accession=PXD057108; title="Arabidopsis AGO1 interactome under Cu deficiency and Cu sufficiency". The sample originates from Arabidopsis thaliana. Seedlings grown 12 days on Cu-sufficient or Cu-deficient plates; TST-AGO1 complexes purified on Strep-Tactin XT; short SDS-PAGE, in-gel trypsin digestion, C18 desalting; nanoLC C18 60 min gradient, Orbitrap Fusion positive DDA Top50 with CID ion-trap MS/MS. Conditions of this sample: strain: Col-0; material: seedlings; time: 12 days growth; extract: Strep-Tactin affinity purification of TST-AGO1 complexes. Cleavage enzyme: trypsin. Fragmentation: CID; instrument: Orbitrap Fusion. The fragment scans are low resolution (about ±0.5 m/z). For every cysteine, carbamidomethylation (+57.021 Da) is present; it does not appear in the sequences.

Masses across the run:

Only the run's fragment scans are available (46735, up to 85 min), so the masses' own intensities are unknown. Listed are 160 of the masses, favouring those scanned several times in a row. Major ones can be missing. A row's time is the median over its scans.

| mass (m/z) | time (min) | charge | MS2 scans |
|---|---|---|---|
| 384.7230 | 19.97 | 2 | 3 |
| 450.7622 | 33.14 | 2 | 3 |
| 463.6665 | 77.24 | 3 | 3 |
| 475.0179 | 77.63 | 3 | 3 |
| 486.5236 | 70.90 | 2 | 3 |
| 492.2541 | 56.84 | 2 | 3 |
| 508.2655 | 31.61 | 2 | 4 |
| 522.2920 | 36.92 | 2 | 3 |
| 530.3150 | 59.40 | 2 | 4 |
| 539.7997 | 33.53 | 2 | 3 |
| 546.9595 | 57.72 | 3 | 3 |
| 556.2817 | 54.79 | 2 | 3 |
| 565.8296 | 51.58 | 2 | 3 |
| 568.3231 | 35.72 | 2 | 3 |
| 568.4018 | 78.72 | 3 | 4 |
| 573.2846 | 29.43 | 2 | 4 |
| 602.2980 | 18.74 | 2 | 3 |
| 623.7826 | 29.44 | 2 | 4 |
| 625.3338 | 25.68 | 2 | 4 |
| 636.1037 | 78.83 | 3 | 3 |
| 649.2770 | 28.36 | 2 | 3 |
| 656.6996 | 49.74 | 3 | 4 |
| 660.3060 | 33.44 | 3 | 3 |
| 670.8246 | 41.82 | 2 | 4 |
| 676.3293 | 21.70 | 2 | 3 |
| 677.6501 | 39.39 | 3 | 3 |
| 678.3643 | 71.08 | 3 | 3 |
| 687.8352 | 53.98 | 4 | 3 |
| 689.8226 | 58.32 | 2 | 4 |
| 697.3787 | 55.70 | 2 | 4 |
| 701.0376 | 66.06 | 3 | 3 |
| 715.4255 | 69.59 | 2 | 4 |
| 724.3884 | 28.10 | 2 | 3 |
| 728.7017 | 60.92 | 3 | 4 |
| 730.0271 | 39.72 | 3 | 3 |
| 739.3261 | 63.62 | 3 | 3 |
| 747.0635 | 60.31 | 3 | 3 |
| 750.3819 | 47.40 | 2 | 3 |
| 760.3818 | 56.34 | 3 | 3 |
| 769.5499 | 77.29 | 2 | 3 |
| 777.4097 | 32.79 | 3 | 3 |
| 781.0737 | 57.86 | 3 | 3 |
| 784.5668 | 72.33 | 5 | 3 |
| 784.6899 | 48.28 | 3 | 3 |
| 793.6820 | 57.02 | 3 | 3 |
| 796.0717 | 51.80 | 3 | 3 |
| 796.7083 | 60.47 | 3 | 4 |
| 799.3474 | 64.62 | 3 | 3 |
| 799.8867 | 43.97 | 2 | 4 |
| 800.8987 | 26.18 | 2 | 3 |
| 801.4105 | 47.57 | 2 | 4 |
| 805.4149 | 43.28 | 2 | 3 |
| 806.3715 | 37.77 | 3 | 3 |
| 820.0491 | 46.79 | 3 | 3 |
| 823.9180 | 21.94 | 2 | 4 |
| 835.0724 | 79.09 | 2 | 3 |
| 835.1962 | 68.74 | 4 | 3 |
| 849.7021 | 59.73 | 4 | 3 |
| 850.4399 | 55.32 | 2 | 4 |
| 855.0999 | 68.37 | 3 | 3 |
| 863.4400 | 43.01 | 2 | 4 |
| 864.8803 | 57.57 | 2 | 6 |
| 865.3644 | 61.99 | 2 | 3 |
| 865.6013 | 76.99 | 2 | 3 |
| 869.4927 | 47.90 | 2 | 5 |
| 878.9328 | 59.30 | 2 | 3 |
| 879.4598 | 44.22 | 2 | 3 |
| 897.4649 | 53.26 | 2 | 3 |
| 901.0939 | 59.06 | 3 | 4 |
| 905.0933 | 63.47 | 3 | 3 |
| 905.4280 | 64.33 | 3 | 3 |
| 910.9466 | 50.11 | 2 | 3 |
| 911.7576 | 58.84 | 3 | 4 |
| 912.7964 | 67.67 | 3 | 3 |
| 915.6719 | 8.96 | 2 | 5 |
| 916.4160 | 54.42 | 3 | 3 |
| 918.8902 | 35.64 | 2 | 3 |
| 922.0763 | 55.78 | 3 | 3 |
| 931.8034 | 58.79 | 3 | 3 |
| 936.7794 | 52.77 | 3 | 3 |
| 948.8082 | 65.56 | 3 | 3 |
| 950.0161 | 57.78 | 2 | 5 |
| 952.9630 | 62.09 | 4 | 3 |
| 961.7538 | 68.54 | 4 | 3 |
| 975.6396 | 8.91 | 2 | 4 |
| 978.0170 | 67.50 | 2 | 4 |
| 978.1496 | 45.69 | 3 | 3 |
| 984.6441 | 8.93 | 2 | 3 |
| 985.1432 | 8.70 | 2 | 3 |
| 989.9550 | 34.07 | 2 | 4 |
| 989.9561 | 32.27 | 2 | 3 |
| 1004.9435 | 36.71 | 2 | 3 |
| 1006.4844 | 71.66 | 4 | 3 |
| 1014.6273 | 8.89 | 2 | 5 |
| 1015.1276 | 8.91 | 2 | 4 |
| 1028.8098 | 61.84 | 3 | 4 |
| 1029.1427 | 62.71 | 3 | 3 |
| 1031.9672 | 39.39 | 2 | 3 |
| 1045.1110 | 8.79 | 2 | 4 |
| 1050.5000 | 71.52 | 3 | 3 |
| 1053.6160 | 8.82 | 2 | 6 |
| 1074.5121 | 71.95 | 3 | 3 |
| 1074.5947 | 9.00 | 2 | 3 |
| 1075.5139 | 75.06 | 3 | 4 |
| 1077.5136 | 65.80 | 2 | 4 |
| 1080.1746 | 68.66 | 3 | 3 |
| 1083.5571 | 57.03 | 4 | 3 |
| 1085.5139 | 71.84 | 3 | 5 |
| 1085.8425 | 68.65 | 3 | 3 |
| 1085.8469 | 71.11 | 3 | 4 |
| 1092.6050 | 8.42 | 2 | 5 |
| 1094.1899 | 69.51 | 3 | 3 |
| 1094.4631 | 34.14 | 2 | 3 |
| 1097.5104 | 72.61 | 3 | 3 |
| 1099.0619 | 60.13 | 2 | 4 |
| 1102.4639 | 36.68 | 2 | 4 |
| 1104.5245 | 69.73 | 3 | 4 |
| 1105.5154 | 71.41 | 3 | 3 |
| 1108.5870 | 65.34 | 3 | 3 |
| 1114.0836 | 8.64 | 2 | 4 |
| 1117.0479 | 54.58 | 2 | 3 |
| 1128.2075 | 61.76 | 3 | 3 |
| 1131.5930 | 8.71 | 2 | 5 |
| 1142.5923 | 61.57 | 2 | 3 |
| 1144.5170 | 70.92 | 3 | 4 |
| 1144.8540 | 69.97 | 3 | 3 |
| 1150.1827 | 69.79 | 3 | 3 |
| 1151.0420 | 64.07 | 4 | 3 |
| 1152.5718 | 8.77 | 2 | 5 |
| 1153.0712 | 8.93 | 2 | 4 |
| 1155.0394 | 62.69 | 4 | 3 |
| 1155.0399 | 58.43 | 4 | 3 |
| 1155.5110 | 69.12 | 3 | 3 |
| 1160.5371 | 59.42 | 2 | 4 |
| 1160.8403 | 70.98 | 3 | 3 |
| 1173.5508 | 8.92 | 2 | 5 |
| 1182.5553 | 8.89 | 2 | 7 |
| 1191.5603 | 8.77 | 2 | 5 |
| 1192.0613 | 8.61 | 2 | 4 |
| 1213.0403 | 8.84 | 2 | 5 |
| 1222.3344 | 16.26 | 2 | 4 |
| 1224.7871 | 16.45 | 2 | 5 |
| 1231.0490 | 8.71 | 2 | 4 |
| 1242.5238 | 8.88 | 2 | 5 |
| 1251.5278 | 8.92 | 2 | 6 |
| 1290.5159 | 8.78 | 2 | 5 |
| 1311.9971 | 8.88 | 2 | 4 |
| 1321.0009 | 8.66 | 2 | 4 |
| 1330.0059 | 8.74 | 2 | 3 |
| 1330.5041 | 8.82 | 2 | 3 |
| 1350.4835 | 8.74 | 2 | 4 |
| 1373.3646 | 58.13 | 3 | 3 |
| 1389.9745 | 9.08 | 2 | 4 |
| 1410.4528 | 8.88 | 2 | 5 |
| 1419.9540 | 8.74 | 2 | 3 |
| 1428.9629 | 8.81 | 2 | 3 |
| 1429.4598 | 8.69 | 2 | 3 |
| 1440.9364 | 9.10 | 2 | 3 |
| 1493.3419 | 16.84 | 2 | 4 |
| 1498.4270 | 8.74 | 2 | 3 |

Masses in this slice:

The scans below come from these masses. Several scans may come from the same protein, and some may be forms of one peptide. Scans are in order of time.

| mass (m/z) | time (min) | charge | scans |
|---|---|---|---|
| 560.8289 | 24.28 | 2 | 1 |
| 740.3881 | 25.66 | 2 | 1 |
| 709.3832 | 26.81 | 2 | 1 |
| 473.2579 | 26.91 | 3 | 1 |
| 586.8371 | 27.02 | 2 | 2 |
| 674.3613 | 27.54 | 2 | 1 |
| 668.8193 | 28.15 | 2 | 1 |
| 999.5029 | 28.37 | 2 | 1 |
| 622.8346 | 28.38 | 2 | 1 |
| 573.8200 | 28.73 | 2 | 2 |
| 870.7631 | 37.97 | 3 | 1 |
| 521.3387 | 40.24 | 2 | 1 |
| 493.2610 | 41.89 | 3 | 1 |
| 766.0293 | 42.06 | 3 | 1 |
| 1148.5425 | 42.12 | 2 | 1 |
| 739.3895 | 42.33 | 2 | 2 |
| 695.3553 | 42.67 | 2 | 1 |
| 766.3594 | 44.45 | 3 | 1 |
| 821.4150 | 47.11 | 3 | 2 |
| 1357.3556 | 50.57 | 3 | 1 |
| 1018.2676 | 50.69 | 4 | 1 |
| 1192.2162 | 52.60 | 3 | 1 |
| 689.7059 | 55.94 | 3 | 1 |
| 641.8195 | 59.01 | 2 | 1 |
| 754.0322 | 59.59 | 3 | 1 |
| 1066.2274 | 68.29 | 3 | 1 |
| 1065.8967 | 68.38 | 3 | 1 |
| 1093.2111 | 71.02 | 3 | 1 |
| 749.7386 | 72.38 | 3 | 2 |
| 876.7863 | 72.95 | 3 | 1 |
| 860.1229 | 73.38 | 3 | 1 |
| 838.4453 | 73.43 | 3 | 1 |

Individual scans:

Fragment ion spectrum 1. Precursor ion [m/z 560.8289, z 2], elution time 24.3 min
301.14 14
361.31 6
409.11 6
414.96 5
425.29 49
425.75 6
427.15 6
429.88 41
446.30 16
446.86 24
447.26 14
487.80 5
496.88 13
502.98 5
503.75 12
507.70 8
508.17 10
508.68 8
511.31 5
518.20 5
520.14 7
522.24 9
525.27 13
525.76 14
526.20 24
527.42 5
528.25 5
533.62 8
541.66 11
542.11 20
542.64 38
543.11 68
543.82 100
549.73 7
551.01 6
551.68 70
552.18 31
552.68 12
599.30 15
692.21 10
Fragment ions: {"parent-H2O²⁺": 551.68, "y8²⁺": 425.29, "y6": 599.30, "y3": 301.14, "b7": 692.21, "b5": 522.24, "b4": 409.11, "y5": 528.25}
Possible peptides:
1. VGDHLAVKGPK, 0.99
Protein: NADH--cytochrome b5 reductase 1 (CBR1, Q9ZNT1)

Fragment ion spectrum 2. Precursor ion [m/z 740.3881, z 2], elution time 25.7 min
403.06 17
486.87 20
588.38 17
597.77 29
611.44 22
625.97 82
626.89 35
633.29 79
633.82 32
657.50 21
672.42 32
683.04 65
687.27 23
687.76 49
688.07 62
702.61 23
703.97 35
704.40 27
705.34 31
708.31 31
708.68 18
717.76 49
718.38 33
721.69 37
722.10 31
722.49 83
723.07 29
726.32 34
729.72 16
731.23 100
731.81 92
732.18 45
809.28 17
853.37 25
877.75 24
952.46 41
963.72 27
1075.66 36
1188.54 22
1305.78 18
Fragment ions: {"parent-H2O²⁺": 731.23, "y12²⁺": 633.29, "y13²⁺": 683.04, "y8": 952.46, "y11²⁺": 597.77, "y7": 853.37, "y5": 611.44, "b13": 1305.78, "y3": 403.06}
Possible peptides:
1. DVAGGKVNQAHLDR, 0.99
Protein: Probable mitochondrial-processing peptidase subunit alpha-1, mitochondrial (MPPalpha1, Q9ZU25)

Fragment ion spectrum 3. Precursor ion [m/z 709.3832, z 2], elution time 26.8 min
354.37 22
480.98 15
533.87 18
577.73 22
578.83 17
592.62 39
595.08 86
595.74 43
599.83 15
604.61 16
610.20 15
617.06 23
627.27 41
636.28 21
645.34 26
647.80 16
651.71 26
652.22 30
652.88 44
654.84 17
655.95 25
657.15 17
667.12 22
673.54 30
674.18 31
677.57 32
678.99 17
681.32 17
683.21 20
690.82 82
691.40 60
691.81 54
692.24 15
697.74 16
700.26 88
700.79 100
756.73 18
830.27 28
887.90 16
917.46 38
Fragment ions: {"parent-H2O²⁺": 700.79, "b9": 917.46, "b8": 830.27}
Possible peptides:
1. RDGPGPLHSPAVSK, 0.90
Protein: Eukaryotic translation initiation factor isoform 4G-1 (EIF(ISO)4G1, Q93ZT6)

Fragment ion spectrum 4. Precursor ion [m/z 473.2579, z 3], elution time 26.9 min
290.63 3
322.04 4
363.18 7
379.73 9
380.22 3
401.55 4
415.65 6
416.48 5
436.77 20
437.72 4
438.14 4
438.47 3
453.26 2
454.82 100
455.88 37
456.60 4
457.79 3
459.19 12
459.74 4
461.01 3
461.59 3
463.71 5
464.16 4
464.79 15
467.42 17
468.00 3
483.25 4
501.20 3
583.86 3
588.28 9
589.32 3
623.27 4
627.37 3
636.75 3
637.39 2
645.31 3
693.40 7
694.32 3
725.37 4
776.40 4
Fragment ions: {"parent-H2O³⁺": 467.42, "b9²⁺": 459.19, "y6": 588.28, "b7": 693.40, "y7": 725.37, "b7+i": 694.32, "y5": 501.20, "y6+i": 589.32}
Possible peptides:
1. RDGPGPLHSPAVSK, 0.90
Protein: Eukaryotic translation initiation factor isoform 4G-1 (EIF(ISO)4G1, Q93ZT6)

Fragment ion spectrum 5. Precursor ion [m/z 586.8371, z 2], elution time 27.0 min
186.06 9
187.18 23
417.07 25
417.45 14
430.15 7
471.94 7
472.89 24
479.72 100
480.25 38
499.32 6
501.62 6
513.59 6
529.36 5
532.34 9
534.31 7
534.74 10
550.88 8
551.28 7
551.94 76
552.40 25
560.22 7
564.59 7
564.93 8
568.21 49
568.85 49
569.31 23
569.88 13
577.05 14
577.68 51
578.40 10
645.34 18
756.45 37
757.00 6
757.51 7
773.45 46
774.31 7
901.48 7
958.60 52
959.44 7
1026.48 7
Fragment ions: {"y9²⁺": 479.72, "y9": 958.60, "parent-H2O²⁺": 577.68, "y7": 773.45, "b7": 756.45, "y4": 417.07, "a2": 187.18, "y6": 645.34, "y5": 532.34, "b10": 1026.48, "y9+i": 959.44, "y8": 901.48, "y7+i": 774.31}
Possible peptides:
1. TIGKQLDGNVK, 0.99
Protein: Eukaryotic translation initiation factor isoform 4G-1 (EIF(ISO)4G1, Q93ZT6)

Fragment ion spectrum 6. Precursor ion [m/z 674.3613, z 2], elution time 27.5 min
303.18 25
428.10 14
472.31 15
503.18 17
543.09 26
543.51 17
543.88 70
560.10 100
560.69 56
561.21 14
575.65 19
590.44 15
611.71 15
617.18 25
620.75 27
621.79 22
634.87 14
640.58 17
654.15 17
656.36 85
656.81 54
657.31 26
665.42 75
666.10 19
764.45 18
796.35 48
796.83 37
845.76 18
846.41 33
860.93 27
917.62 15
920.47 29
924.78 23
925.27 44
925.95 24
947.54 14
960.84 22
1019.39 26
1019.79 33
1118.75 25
Fragment ions: {"y12²⁺": 560.10, "parent-H2O²⁺": 665.42, "y11": 1019.79, "y10": 920.47, "y3": 303.18, "y12": 1118.75, "y8": 764.45}
Possible peptides:
1. TKVVGVDSSGDGVK, 0.90
Protein: Dihydrolipoyl dehydrogenase 2, mitochondrial (LPD2, Q9M5K2)

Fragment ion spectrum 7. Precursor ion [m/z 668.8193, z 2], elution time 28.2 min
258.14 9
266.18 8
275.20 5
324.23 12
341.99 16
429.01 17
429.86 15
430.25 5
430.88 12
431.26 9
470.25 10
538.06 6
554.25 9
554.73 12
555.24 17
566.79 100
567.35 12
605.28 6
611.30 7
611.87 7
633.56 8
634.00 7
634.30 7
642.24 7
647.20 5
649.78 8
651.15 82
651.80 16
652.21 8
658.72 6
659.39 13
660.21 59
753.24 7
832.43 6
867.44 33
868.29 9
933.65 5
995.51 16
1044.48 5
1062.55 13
Fragment ions: {"y9²⁺": 566.79, "parent-H2O²⁺": 660.21, "y7": 867.44, "y8": 995.51, "b9": 1062.55, "b3-H2O": 324.23, "b4": 470.25, "y2-NH3": 258.14, "y7+i": 868.29, "y5-H2O": 634.30, "b7": 832.43, "b9-H2O": 1044.48, "y2": 275.20}
Possible peptides:
1. GFHQNTFTEQK, 0.99
Protein: Probable WRKY transcription factor 20 (WRKY20, Q93WV0)

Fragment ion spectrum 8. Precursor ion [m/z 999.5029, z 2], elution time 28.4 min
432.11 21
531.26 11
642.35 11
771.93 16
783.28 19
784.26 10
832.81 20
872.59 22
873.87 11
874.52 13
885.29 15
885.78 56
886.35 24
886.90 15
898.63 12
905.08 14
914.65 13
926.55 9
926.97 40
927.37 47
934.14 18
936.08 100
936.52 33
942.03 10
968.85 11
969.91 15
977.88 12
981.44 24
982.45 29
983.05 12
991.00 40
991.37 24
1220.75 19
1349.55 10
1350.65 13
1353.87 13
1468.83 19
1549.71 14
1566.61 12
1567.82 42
Fragment ions: {"y4": 432.11, "y11": 1220.75, "y7": 783.28, "b14-NH3": 1549.71, "y16²⁺": 914.65, "b14": 1566.61, "y5": 531.26, "y7+i": 784.26, "y12": 1349.55, "b17²⁺": 926.55}
Possible peptides:
1. AVITTYEGKHDHDVPTSK, 0.99
Protein: Probable WRKY transcription factor 20 (WRKY20, Q93WV0)

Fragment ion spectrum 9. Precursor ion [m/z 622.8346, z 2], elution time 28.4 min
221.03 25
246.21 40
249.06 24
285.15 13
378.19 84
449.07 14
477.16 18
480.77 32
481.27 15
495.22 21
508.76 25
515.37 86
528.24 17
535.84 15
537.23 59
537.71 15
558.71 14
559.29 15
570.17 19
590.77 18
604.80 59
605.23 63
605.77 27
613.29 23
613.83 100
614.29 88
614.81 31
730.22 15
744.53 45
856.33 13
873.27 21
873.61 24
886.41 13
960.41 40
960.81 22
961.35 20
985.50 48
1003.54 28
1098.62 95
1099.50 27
Fragment ions: {"parent-H2O²⁺": 613.83, "b10": 1098.62, "y4": 515.37, "y9²⁺": 537.23, "b9": 985.50, "y6": 744.53, "y8": 960.41, "y8²⁺": 480.77, "b10+i": 1099.50, "y7": 873.61, "b7": 730.22, "b8": 886.41, "b3": 285.15}
Possible peptides:
1. GNLSENDRVLK, 0.99
Protein: Eukaryotic translation initiation factor isoform 4G-1 (EIF(ISO)4G1, Q93ZT6)

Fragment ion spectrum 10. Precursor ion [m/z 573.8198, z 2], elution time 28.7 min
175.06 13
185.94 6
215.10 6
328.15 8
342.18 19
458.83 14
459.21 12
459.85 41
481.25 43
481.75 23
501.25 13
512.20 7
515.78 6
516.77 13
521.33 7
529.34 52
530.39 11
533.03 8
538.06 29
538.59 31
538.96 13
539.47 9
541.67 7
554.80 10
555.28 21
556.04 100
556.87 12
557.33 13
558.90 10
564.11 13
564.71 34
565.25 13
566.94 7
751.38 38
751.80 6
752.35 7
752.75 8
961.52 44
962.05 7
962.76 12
Fragment ions: {"y8": 961.52, "y8²⁺": 481.25, "y6": 751.38, "parent-H2O²⁺": 564.71, "y1": 175.06, "b2": 185.94}
Possible peptides:
1. GKPITTLTCR, 0.90
Protein: DNA gyrase subunit B, mitochondrial (GYRBM, Q94BZ7)

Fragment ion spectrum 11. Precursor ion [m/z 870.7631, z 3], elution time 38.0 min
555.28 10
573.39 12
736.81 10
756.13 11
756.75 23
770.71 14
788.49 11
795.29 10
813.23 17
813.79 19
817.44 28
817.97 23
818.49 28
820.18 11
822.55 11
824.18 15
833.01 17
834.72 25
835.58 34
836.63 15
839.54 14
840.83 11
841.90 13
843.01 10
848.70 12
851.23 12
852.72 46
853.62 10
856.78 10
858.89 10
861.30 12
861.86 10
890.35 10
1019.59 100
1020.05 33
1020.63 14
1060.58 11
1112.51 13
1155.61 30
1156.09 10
Fragment ions: {"y20²⁺": 1019.59, "y23²⁺": 1155.61, "b19²⁺": 833.01, "y22²⁺": 1112.51, "b7": 573.39, "y10": 1060.58, "b7-H2O": 555.28, "y14²⁺": 736.81}
Possible peptides:
1. SAAASGQPAGQVLHSTSGGMSPQVQTR, 0.90
Protein: Transcriptional corepressor LEUNIG (LUG, Q9FUY2)

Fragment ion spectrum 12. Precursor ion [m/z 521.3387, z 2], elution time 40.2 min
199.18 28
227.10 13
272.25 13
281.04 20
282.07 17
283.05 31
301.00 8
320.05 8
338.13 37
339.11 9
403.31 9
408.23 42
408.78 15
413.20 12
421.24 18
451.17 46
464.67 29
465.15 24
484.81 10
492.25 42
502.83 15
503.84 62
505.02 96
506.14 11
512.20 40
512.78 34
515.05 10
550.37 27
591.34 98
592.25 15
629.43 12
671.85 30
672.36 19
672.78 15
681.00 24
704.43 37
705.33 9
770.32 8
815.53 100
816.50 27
Fragment ions: {"y7": 815.53, "y7²⁺": 408.23, "parent-H2O²⁺": 512.20, "a2": 199.18, "y7+i": 816.50, "b2": 227.10, "b4": 413.20, "y5": 629.43, "y3": 403.31}
Possible peptides:
1. LIGELLKQK, 0.95
Protein: Eukaryotic translation initiation factor isoform 4G-1 (EIF(ISO)4G1, Q93ZT6) (or a close relative)

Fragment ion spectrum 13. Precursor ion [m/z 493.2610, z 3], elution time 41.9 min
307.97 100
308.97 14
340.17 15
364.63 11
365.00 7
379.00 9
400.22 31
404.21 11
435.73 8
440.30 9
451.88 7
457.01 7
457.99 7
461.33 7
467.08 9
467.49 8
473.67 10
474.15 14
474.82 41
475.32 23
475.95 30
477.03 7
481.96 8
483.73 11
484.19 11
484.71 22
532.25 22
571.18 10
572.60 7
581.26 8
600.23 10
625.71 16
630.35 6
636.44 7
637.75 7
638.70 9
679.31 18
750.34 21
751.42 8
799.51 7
Fragment ions: {"b8²⁺": 400.22, "y9²⁺": 475.32, "y5": 532.25, "y7": 750.34, "y6": 679.31, "b3-NH3 or y6²⁺": 340.17, "y4": 404.21, "b7²⁺": 364.63, "b9²⁺": 473.67, "b6": 600.23, "y7+i": 751.42, "b12²⁺": 637.75, "b8": 799.51}
Possible peptides:
1. DLKATAQAFQAEGK, 0.99
Protein: Transcriptional corepressor LEUNIG (LUG, Q9FUY2)

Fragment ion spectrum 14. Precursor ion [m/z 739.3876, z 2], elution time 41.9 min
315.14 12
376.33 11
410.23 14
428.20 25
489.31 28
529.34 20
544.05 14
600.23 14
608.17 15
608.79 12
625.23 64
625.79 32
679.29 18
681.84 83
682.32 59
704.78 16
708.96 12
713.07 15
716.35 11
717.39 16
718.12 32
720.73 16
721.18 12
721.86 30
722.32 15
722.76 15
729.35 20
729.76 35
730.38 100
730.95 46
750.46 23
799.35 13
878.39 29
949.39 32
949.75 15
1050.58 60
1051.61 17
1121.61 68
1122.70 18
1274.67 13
Same neutral mass as scan 13, at another charge and at about the same time. Shared peaks include scan 13's b6, b8, y6 and y7.
Fragment ions: {"parent-H2O²⁺": 730.38, "y13²⁺": 681.84, "y11": 1121.61, "y12²⁺": 625.23, "y10": 1050.58, "y9": 949.39, "y8": 878.39, "b4": 428.20, "y7": 750.46, "b5": 529.34, "y6": 679.29, "y11+i": 1122.70, "y10+i": 1051.61, "b6": 600.23, "b4-H2O": 410.23, "b8": 799.35, "b12": 1274.67, "y3-H2O": 315.14}
Possible peptides:
1. DLKATAQAFQAEGK, 0.99
Protein: Transcriptional corepressor LEUNIG (LUG, Q9FUY2)

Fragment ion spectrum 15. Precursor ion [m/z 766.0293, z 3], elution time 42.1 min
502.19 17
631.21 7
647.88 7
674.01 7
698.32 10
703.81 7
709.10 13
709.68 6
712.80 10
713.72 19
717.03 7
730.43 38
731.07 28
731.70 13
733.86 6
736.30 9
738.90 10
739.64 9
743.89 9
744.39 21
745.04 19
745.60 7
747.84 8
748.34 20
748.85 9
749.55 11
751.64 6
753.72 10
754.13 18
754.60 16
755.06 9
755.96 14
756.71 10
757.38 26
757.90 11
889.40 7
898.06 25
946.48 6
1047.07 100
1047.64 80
Fragment ions: {"b19²⁺": 898.06, "y4": 502.19, "y5": 631.21}
Possible peptides:
1. DGSHLANGSANGLVGNNSEPVMR, 0.60
2. anything else, 0.40
Protein: Transcriptional corepressor LEUNIG (LUG, Q9FUY2), if the peptide is right

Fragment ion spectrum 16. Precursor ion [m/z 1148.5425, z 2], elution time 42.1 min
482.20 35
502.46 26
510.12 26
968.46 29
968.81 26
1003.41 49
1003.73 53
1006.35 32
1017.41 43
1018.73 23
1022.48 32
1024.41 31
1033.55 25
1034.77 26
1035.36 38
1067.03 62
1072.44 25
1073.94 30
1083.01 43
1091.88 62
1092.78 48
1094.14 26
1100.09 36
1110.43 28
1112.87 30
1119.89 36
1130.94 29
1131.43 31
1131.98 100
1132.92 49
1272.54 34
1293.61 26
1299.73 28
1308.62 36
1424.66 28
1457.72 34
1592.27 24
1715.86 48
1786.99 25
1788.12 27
Fragment ions: {"y9": 1003.41, "y17": 1715.86, "a5": 482.20, "y14": 1457.72, "y12": 1272.54, "b11": 1024.41, "y18+i": 1788.12, "b5": 510.12, "y4": 502.46, "b14": 1293.61, "y18": 1786.99}
Possible peptides:
1. DGSHLANGSANGLVGNNSEPVMR, 0.90
Protein: Transcriptional corepressor LEUNIG (LUG, Q9FUY2)

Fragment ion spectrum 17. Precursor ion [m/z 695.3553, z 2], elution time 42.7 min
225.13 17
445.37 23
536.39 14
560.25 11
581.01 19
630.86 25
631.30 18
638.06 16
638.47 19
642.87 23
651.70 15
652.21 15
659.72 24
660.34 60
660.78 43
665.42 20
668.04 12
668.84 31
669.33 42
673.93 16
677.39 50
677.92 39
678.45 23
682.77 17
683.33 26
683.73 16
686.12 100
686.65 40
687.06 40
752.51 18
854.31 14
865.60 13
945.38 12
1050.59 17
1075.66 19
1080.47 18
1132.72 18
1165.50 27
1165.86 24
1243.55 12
Fragment ions: {"parent-H2O²⁺": 686.12, "y10": 1165.50, "b6": 638.47, "b10": 1080.47, "y6": 752.51, "b2": 225.13, "y9": 1050.59, "y11²⁺": 652.21, "b8": 854.31, "y4": 536.39, "y7": 865.60, "b11": 1243.55}
Possible peptides:
1. SHDGQITDIIYK, 0.99
Protein: Probable WRKY transcription factor 20 (WRKY20, Q93WV0)

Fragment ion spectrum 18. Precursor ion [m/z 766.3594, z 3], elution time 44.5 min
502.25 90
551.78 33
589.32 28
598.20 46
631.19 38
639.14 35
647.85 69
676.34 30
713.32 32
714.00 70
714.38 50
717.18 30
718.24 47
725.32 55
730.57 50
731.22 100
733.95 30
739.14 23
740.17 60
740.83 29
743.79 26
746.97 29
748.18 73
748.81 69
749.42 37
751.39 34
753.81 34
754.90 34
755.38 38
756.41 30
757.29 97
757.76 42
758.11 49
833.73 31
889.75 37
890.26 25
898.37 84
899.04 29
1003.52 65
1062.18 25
Fragment ions: {"y4": 502.25, "b19²⁺": 898.37, "b14²⁺": 647.85, "y9": 1003.52, "y6": 718.24, "b13²⁺": 598.20, "y5": 631.19, "b18²⁺": 833.73, "b15²⁺": 676.34, "b13-H2O²⁺": 589.32, "b22²⁺": 1062.18}
Possible peptides:
1. DGSHLANGSAN[Deamidated]GLVGNNSEPVMR, 0.40
2. DGSHLAN[Deamidated]GSANGLVGNNSEPVMR, 0.40
3. anything else, 0.20
Too few site-determining ions to place the modification firmly.
Protein: Transcriptional corepressor LEUNIG (LUG, Q9FUY2), if the peptide is right

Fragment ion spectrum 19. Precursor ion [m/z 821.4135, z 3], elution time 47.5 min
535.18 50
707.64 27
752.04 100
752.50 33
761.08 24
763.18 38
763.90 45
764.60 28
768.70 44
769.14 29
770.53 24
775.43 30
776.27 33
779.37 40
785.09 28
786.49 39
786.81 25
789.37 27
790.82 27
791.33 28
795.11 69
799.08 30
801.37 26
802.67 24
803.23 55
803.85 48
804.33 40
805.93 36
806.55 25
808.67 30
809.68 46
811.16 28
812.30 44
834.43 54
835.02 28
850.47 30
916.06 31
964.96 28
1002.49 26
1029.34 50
Fragment ions: {"y7": 834.43, "y4": 535.18, "b20²⁺": 1029.34, "b15²⁺": 779.37, "y6": 763.18, "b17²⁺": 850.47, "b19²⁺ or y18-H2O²⁺": 964.96, "b15-H2O²⁺": 770.53}
Possible peptides:
1. IVESSEQGKSLLASQAADIEACR, 0.90
Protein: Eukaryotic translation initiation factor isoform 4G-1 (EIF(ISO)4G1, Q93ZT6)

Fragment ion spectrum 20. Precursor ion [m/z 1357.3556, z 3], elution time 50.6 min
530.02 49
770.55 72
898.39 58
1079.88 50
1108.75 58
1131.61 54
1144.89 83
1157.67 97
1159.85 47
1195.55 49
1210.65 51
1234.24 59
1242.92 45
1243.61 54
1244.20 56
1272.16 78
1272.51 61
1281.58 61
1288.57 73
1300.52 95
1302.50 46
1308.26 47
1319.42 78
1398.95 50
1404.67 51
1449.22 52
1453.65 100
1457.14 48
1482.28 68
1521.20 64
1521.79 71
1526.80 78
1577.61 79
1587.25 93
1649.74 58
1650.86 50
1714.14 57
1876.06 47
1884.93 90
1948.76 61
Fragment ions: {"y9": 1157.67, "y12": 1526.80, "b21²⁺": 1272.16, "y6": 770.55, "b25²⁺": 1521.20, "y7": 898.39, "b28²⁺": 1714.14, "b18²⁺": 1079.88, "y11": 1398.95, "b24²⁺": 1457.14}
Possible peptides:
1. EQQLQQSQHPQVSQQQQQQQQQQIQMQQLLLQR isolated at M+1, 0.55
2. EQQLQQSQHPQ[Deamidated]VSQQQQQQQQQQIQMQQLLLQR, 0.05
3. anything else, 0.40
Either deamidation, or the instrument picked a heavier isotope.
Protein: Transcriptional corepressor LEUNIG (LUG, Q9FUY2), if the peptide is right

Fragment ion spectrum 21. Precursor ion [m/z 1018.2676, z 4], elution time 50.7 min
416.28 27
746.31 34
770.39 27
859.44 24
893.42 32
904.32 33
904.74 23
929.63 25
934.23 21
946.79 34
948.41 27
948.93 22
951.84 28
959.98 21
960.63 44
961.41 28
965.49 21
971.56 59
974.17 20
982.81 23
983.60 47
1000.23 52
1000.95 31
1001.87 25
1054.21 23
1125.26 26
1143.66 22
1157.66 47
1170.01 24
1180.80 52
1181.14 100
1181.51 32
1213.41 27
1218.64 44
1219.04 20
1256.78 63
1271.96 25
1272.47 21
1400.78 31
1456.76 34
Fragment ions: {"y9": 1157.66, "b24²⁺": 1456.76, "b16²⁺": 951.84, "y3": 416.28, "y6": 770.39, "b21²⁺": 1272.47}
Possible peptides:
1. EQQLQQSQHPQVSQQQQQQQQQQIQMQQLLLQR isolated at M+1, 0.60
2. anything else, 0.40
Protein: Transcriptional corepressor LEUNIG (LUG, Q9FUY2), if the peptide is right

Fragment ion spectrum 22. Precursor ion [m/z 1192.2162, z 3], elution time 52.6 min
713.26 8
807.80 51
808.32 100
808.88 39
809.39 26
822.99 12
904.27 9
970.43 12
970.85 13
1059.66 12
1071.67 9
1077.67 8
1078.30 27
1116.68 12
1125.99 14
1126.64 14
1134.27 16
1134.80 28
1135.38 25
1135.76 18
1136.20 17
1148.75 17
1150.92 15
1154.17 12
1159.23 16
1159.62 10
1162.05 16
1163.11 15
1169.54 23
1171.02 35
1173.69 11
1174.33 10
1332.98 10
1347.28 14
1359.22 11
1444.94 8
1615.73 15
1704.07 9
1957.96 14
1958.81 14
Fragment ions: {"y17²⁺": 808.32, "y24²⁺": 1171.02, "b16-NH3": 1615.73, "b19+i": 1958.81, "b19": 1957.96, "y20²⁺ or b19-H2O²⁺": 970.43}
Possible peptides:
1. GSGVYNLSNPNEQTGNPEVPPISASDDGGEAAASNR isolated at M+3, 0.45
2. GSGVYNLSNPNEQTGNPEVPPISASDDGGEAAASN[Deamidated]R isolated at M+2, 0.15
3. anything else, 0.40
Either deamidation, or the instrument picked a heavier isotope.
Protein: Probable WRKY transcription factor 20 (WRKY20, Q93WV0), if the peptide is right

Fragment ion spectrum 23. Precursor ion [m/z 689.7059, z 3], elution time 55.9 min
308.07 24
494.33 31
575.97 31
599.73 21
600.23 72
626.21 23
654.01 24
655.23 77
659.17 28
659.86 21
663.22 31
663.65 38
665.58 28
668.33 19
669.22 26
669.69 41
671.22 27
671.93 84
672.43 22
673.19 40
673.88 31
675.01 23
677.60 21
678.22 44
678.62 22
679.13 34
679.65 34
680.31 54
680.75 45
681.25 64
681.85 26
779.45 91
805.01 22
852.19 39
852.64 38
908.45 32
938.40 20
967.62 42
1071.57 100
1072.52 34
Fragment ions: {"y9": 967.62, "y8": 852.64, "b9²⁺": 494.33, "b11-H2O²⁺ or b11-NH3²⁺": 599.73, "y6": 668.33}
Possible peptides:
1. RFGDNVGQLLDPSHASILK, 0.60
2. anything else, 0.40
Protein: Transcriptional corepressor LEUNIG (LUG, Q9FUY2), if the peptide is right

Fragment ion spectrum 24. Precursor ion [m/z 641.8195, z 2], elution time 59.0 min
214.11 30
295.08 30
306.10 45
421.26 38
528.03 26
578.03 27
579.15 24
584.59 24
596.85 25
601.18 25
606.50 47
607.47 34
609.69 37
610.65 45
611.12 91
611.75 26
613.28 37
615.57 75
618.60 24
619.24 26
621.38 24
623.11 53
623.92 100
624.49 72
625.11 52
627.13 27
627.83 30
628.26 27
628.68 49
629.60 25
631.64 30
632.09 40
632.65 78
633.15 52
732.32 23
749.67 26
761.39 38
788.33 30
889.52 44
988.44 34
Fragment ions: {"parent-H2O²⁺": 632.65, "y2": 306.10, "y7": 889.52, "y6": 761.39, "y3": 421.26, "y8": 988.44, "b2": 295.08, "b5-NH3": 619.24, "b6-NH3": 732.32}
Possible peptides:
1. FM[Oxidation]VQNIIDMR, 0.99
Protein: Eukaryotic translation initiation factor isoform 4G-1 (EIF(ISO)4G1, Q93ZT6)

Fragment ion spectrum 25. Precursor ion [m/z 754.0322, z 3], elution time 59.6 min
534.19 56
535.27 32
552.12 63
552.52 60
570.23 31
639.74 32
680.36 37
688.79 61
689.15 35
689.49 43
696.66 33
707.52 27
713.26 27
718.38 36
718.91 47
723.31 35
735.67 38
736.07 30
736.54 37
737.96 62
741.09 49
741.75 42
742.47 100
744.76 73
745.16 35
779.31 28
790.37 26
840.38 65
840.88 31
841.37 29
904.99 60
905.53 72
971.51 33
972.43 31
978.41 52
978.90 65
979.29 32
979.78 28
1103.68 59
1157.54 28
Fragment ions: {"y17²⁺": 978.90, "y15²⁺": 840.38, "y13²⁺": 688.79, "y16²⁺": 904.99, "b13²⁺": 741.09, "y6": 680.36, "y7": 779.31, "b14²⁺": 790.37}
Possible peptides:
1. SSEFEFRPPASNMVYAELGK isolated at M+1, 0.90
Protein: Probable WRKY transcription factor 20 (WRKY20, Q93WV0)

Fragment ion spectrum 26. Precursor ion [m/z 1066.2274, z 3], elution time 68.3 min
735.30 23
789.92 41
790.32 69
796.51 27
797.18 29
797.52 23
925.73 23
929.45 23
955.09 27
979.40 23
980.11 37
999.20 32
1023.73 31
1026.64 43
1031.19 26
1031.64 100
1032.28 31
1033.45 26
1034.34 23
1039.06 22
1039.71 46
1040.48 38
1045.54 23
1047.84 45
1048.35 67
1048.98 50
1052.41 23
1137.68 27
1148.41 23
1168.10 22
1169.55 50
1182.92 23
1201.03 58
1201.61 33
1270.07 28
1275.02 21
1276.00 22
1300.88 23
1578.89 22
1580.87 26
Fragment ions: nothing assigned
Possible peptides: unassigned

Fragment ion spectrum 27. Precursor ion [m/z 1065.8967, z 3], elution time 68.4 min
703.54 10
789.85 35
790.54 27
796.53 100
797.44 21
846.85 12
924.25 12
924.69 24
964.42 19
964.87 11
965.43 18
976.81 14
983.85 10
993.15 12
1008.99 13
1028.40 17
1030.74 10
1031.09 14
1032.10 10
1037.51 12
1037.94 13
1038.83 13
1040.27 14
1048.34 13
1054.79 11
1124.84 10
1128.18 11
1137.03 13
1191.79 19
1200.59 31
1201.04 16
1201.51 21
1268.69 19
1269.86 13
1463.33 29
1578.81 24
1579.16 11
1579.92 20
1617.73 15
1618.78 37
Fragment ions: {"y8": 796.53, "y16²⁺": 789.85, "b25²⁺": 1200.59, "y16": 1578.81, "y9": 924.69, "y8+i": 797.44, "b20²⁺": 964.42, "y13": 1268.69, "b25-H2O²⁺": 1191.79, "b17": 1617.73, "y13+i": 1269.86, "b24²⁺": 1137.03, "y10": 1037.51, "b21²⁺": 993.15, "y17²⁺": 846.85, "b15²⁺": 703.54, "y11": 1124.84}
Possible peptides:
1. SMTLGKDGLGSSVGDVLPNVGSSLQPGGSLLPR, 0.90
Protein: Transcriptional corepressor LEUNIG (LUG, Q9FUY2)

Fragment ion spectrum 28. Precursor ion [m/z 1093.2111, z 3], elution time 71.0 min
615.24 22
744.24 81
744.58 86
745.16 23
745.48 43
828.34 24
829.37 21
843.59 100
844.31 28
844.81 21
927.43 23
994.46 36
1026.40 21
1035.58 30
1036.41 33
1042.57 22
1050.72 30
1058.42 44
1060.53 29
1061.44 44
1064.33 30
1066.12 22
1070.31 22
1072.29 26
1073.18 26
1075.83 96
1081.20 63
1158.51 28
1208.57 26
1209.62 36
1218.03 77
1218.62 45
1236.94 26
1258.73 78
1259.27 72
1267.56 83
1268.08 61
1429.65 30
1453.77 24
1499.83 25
Fragment ions: {"y8": 843.59, "y7": 744.58, "b24²⁺": 1267.56, "y24²⁺": 1258.73, "b23²⁺": 1218.03, "b27²⁺": 1429.65, "b20²⁺": 1060.53, "b16-H2O²⁺": 844.31, "y11": 1158.51, "b29-H2O²⁺": 1499.83, "b6": 615.24}
Possible peptides:
1. ETAAELFGEEGTWARGESVVSN[Deamidated]LVPVQSASR, 0.20
2. ETAAELFGEEGTWAR[Deamidated]GESVVSNLVPVQSASR, 0.15
3. anything else, 0.65
Too few site-determining ions to place the modification firmly.
Protein: Eukaryotic translation initiation factor isoform 4G-1 (EIF(ISO)4G1, Q93ZT6), if the peptide is right

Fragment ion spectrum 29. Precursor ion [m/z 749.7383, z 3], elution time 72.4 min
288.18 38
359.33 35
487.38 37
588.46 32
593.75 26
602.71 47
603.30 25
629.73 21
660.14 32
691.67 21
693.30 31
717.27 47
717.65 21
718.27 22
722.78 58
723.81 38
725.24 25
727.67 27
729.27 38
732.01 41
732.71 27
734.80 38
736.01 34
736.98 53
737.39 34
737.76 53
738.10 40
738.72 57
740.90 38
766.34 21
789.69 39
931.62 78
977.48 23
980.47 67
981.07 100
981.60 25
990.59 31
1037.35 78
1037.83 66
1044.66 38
Fragment ions: {"y8": 931.62, "b20²⁺": 1037.35, "b19²⁺": 980.47, "b12²⁺": 602.71, "y2": 288.18, "y9": 1044.66, "y4": 487.38, "y3": 359.33, "y5": 588.46, "b10": 990.59, "y6": 717.65, "b15²⁺": 766.34, "y11²⁺": 629.73}
Possible peptides:
1. YLAASSANLVNVLDVETQAIR, 0.90
Protein: Transcriptional corepressor LEUNIG (LUG, Q9FUY2)

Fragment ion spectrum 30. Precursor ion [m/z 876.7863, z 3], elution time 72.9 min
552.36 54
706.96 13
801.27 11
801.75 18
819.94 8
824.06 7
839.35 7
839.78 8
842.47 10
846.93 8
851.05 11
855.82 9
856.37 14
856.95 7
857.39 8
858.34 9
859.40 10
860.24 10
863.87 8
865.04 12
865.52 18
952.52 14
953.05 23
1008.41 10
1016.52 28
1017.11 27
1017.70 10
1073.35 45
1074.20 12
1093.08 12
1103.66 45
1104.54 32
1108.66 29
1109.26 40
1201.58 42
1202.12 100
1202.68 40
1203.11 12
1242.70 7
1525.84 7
Fragment ions: {"y9²⁺": 552.36, "y9": 1103.66, "y18²⁺": 1073.35, "y21²⁺": 1201.58, "y9+i": 1104.54, "y19²⁺": 1108.66, "y17²⁺": 1016.52, "y21³⁺": 801.75, "y16²⁺": 952.52, "b13²⁺": 706.96, "b16²⁺": 855.82, "b14": 1525.84, "y22³⁺": 839.35, "b11": 1242.70}
Possible peptides:
1. LLGEALQCVEELGLPSYHPEFVK, 0.90
Protein: Eukaryotic translation initiation factor isoform 4G-1 (EIF(ISO)4G1, Q93ZT6)

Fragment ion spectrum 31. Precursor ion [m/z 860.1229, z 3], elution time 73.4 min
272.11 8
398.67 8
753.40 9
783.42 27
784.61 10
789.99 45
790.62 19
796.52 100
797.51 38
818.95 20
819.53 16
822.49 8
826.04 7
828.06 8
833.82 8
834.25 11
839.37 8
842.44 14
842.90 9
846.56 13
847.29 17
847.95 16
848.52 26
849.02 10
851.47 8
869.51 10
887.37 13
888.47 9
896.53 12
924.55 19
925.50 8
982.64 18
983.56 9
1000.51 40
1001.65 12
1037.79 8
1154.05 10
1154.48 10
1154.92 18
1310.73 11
Against scan 27, the neutral mass is about 617.32 Da lighter. The peaks in common include that scan's y8, y9, y16²⁺ and y17²⁺. Shifted by that mass, divided by the ion's charge: that scan's b17 to 1000.51 (b11 here), b24²⁺ to 828.06 (b18²⁺ here).
Fragment ions: {"y8": 796.52, "y16²⁺": 789.99, "b11": 1000.51, "y8+i": 797.51, "b18-H2O²⁺": 818.95, "y9": 924.55, "y17²⁺": 846.56, "b10": 887.37, "b11+i": 1001.65, "b14": 1310.73, "b25²⁺": 1154.05, "b10-H2O": 869.51, "b10+i": 888.47, "y2": 272.11, "b18²⁺": 828.06, "y9+i": 925.50}
Possible peptides:
1. DGLGSSVGDVLPNVGSSLQPGGSLLPR, 0.90
Protein: Transcriptional corepressor LEUNIG (LUG, Q9FUY2)

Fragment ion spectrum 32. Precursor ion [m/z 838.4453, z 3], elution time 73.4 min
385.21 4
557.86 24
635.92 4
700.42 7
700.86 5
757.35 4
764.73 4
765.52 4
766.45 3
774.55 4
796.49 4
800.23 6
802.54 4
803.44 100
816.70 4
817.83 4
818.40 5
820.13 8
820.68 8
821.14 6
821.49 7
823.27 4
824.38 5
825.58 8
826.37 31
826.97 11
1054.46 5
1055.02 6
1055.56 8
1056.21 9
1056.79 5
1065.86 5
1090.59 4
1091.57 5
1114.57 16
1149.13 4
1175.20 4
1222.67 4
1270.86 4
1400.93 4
Fragment ions: {"y9²⁺": 557.86, "y9": 1114.57, "b13²⁺": 700.42, "b12²⁺": 635.92, "b21-H2O²⁺": 1175.20, "y6²⁺": 385.21, "b12": 1270.86}
Possible peptides:
1. GVITLIFDKAVLEPTFCPMYAK, 0.60
2. anything else, 0.40
Protein: Eukaryotic translation initiation factor isoform 4G-1 (EIF(ISO)4G1, Q93ZT6), if the peptide is right

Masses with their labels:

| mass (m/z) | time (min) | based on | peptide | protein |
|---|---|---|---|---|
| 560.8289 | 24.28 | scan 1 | VGDHLAVKGPK | CBR1 |
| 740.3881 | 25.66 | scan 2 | DVAGGKVNQAHLDR | MPPalpha1 |
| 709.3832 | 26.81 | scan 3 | RDGPGPLHSPAVSK | EIF(ISO)4G1 |
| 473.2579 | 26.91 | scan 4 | RDGPGPLHSPAVSK | EIF(ISO)4G1 |
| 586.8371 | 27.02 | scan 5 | TIGKQLDGNVK | EIF(ISO)4G1 |
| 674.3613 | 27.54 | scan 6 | TKVVGVDSSGDGVK | LPD2 |
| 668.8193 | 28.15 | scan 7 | GFHQNTFTEQK | WRKY20 |
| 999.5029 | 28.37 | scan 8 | AVITTYEGKHDHDVPTSK | WRKY20 |
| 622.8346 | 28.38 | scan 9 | GNLSENDRVLK | EIF(ISO)4G1 |
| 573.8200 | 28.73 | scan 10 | GKPITTLTCR | GYRBM |
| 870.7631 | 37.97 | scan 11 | SAAASGQPAGQVLHSTSGGMSPQVQTR | LUG |
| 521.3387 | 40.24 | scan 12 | LIGELLKQK | EIF(ISO)4G1 (or a close relative) |
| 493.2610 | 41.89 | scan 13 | DLKATAQAFQAEGK | LUG |
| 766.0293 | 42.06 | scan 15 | DGSHLANGSANGLVGNNSEPVMR (uncertain) | LUG, if the peptide is right |
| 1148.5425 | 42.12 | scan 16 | DGSHLANGSANGLVGNNSEPVMR | LUG |
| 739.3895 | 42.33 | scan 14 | DLKATAQAFQAEGK | LUG |
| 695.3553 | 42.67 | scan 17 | SHDGQITDIIYK | WRKY20 |
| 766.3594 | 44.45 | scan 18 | DGSHLANGSAN[Deamidated]GLVGNNSEPVMR (only a guess) | LUG, if the peptide is right |
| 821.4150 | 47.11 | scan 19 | IVESSEQGKSLLASQAADIEACR | EIF(ISO)4G1 |
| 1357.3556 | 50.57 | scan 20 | EQQLQQSQHPQVSQQQQQQQQQQIQMQQLLLQR isolated at M+1 (uncertain) | LUG, if the peptide is right |
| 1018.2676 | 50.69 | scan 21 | EQQLQQSQHPQVSQQQQQQQQQQIQMQQLLLQR isolated at M+1 (uncertain) | LUG, if the peptide is right |
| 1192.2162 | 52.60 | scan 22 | GSGVYNLSNPNEQTGNPEVPPISASDDGGEAAASNR isolated at M+3 (only a guess) | WRKY20, if the peptide is right |
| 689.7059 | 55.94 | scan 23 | RFGDNVGQLLDPSHASILK (uncertain) | LUG, if the peptide is right |
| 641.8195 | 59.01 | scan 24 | FM[Oxidation]VQNIIDMR | EIF(ISO)4G1 |
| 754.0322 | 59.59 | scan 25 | SSEFEFRPPASNMVYAELGK isolated at M+1 | WRKY20 |
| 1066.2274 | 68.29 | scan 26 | not assigned | - |
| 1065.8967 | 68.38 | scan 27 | SMTLGKDGLGSSVGDVLPNVGSSLQPGGSLLPR | LUG |
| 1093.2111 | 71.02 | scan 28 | ETAAELFGEEGTWARGESVVSN[Deamidated]LVPVQSASR (only a guess) | EIF(ISO)4G1, if the peptide is right |
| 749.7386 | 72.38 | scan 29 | YLAASSANLVNVLDVETQAIR | LUG |
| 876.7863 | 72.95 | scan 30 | LLGEALQCVEELGLPSYHPEFVK | EIF(ISO)4G1 |
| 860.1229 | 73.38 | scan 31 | DGLGSSVGDVLPNVGSSLQPGGSLLPR | LUG |
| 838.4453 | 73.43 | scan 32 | GVITLIFDKAVLEPTFCPMYAK (uncertain) | EIF(ISO)4G1, if the peptide is right |

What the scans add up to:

- Scans 3, 4, 5, 9, 12, 19, 24 and 30: 7 peptides of Eukaryotic translation initiation factor isoform 4G-1 (EIF(ISO)4G1, Q93ZT6). These scans cover residues 207-217, 347-355, 392-402, 429-438, 534-547, 633-655 and 756-778 of its 780 residues. 1 of the peptides could also come from a close relative. Scans 28 and 32 may belong here too.
- Scans 7, 8, 17 and 25: 4 peptides of Probable WRKY transcription factor 20 (WRKY20, Q93WV0). These scans cover residues 105-135, 250-261 and 426-443 of its 557 residues. Scan 22 may belong here too.
- Scans 11, 13, 14, 16, 27, 29 and 31: 6 peptides of Transcriptional corepressor LEUNIG (LUG, Q9FUY2). These scans cover residues 24-37, 187-209, 262-288, 402-434 and 791-811 of its 931 residues. Scans 15, 18, 20, 21 and 23 may belong here too.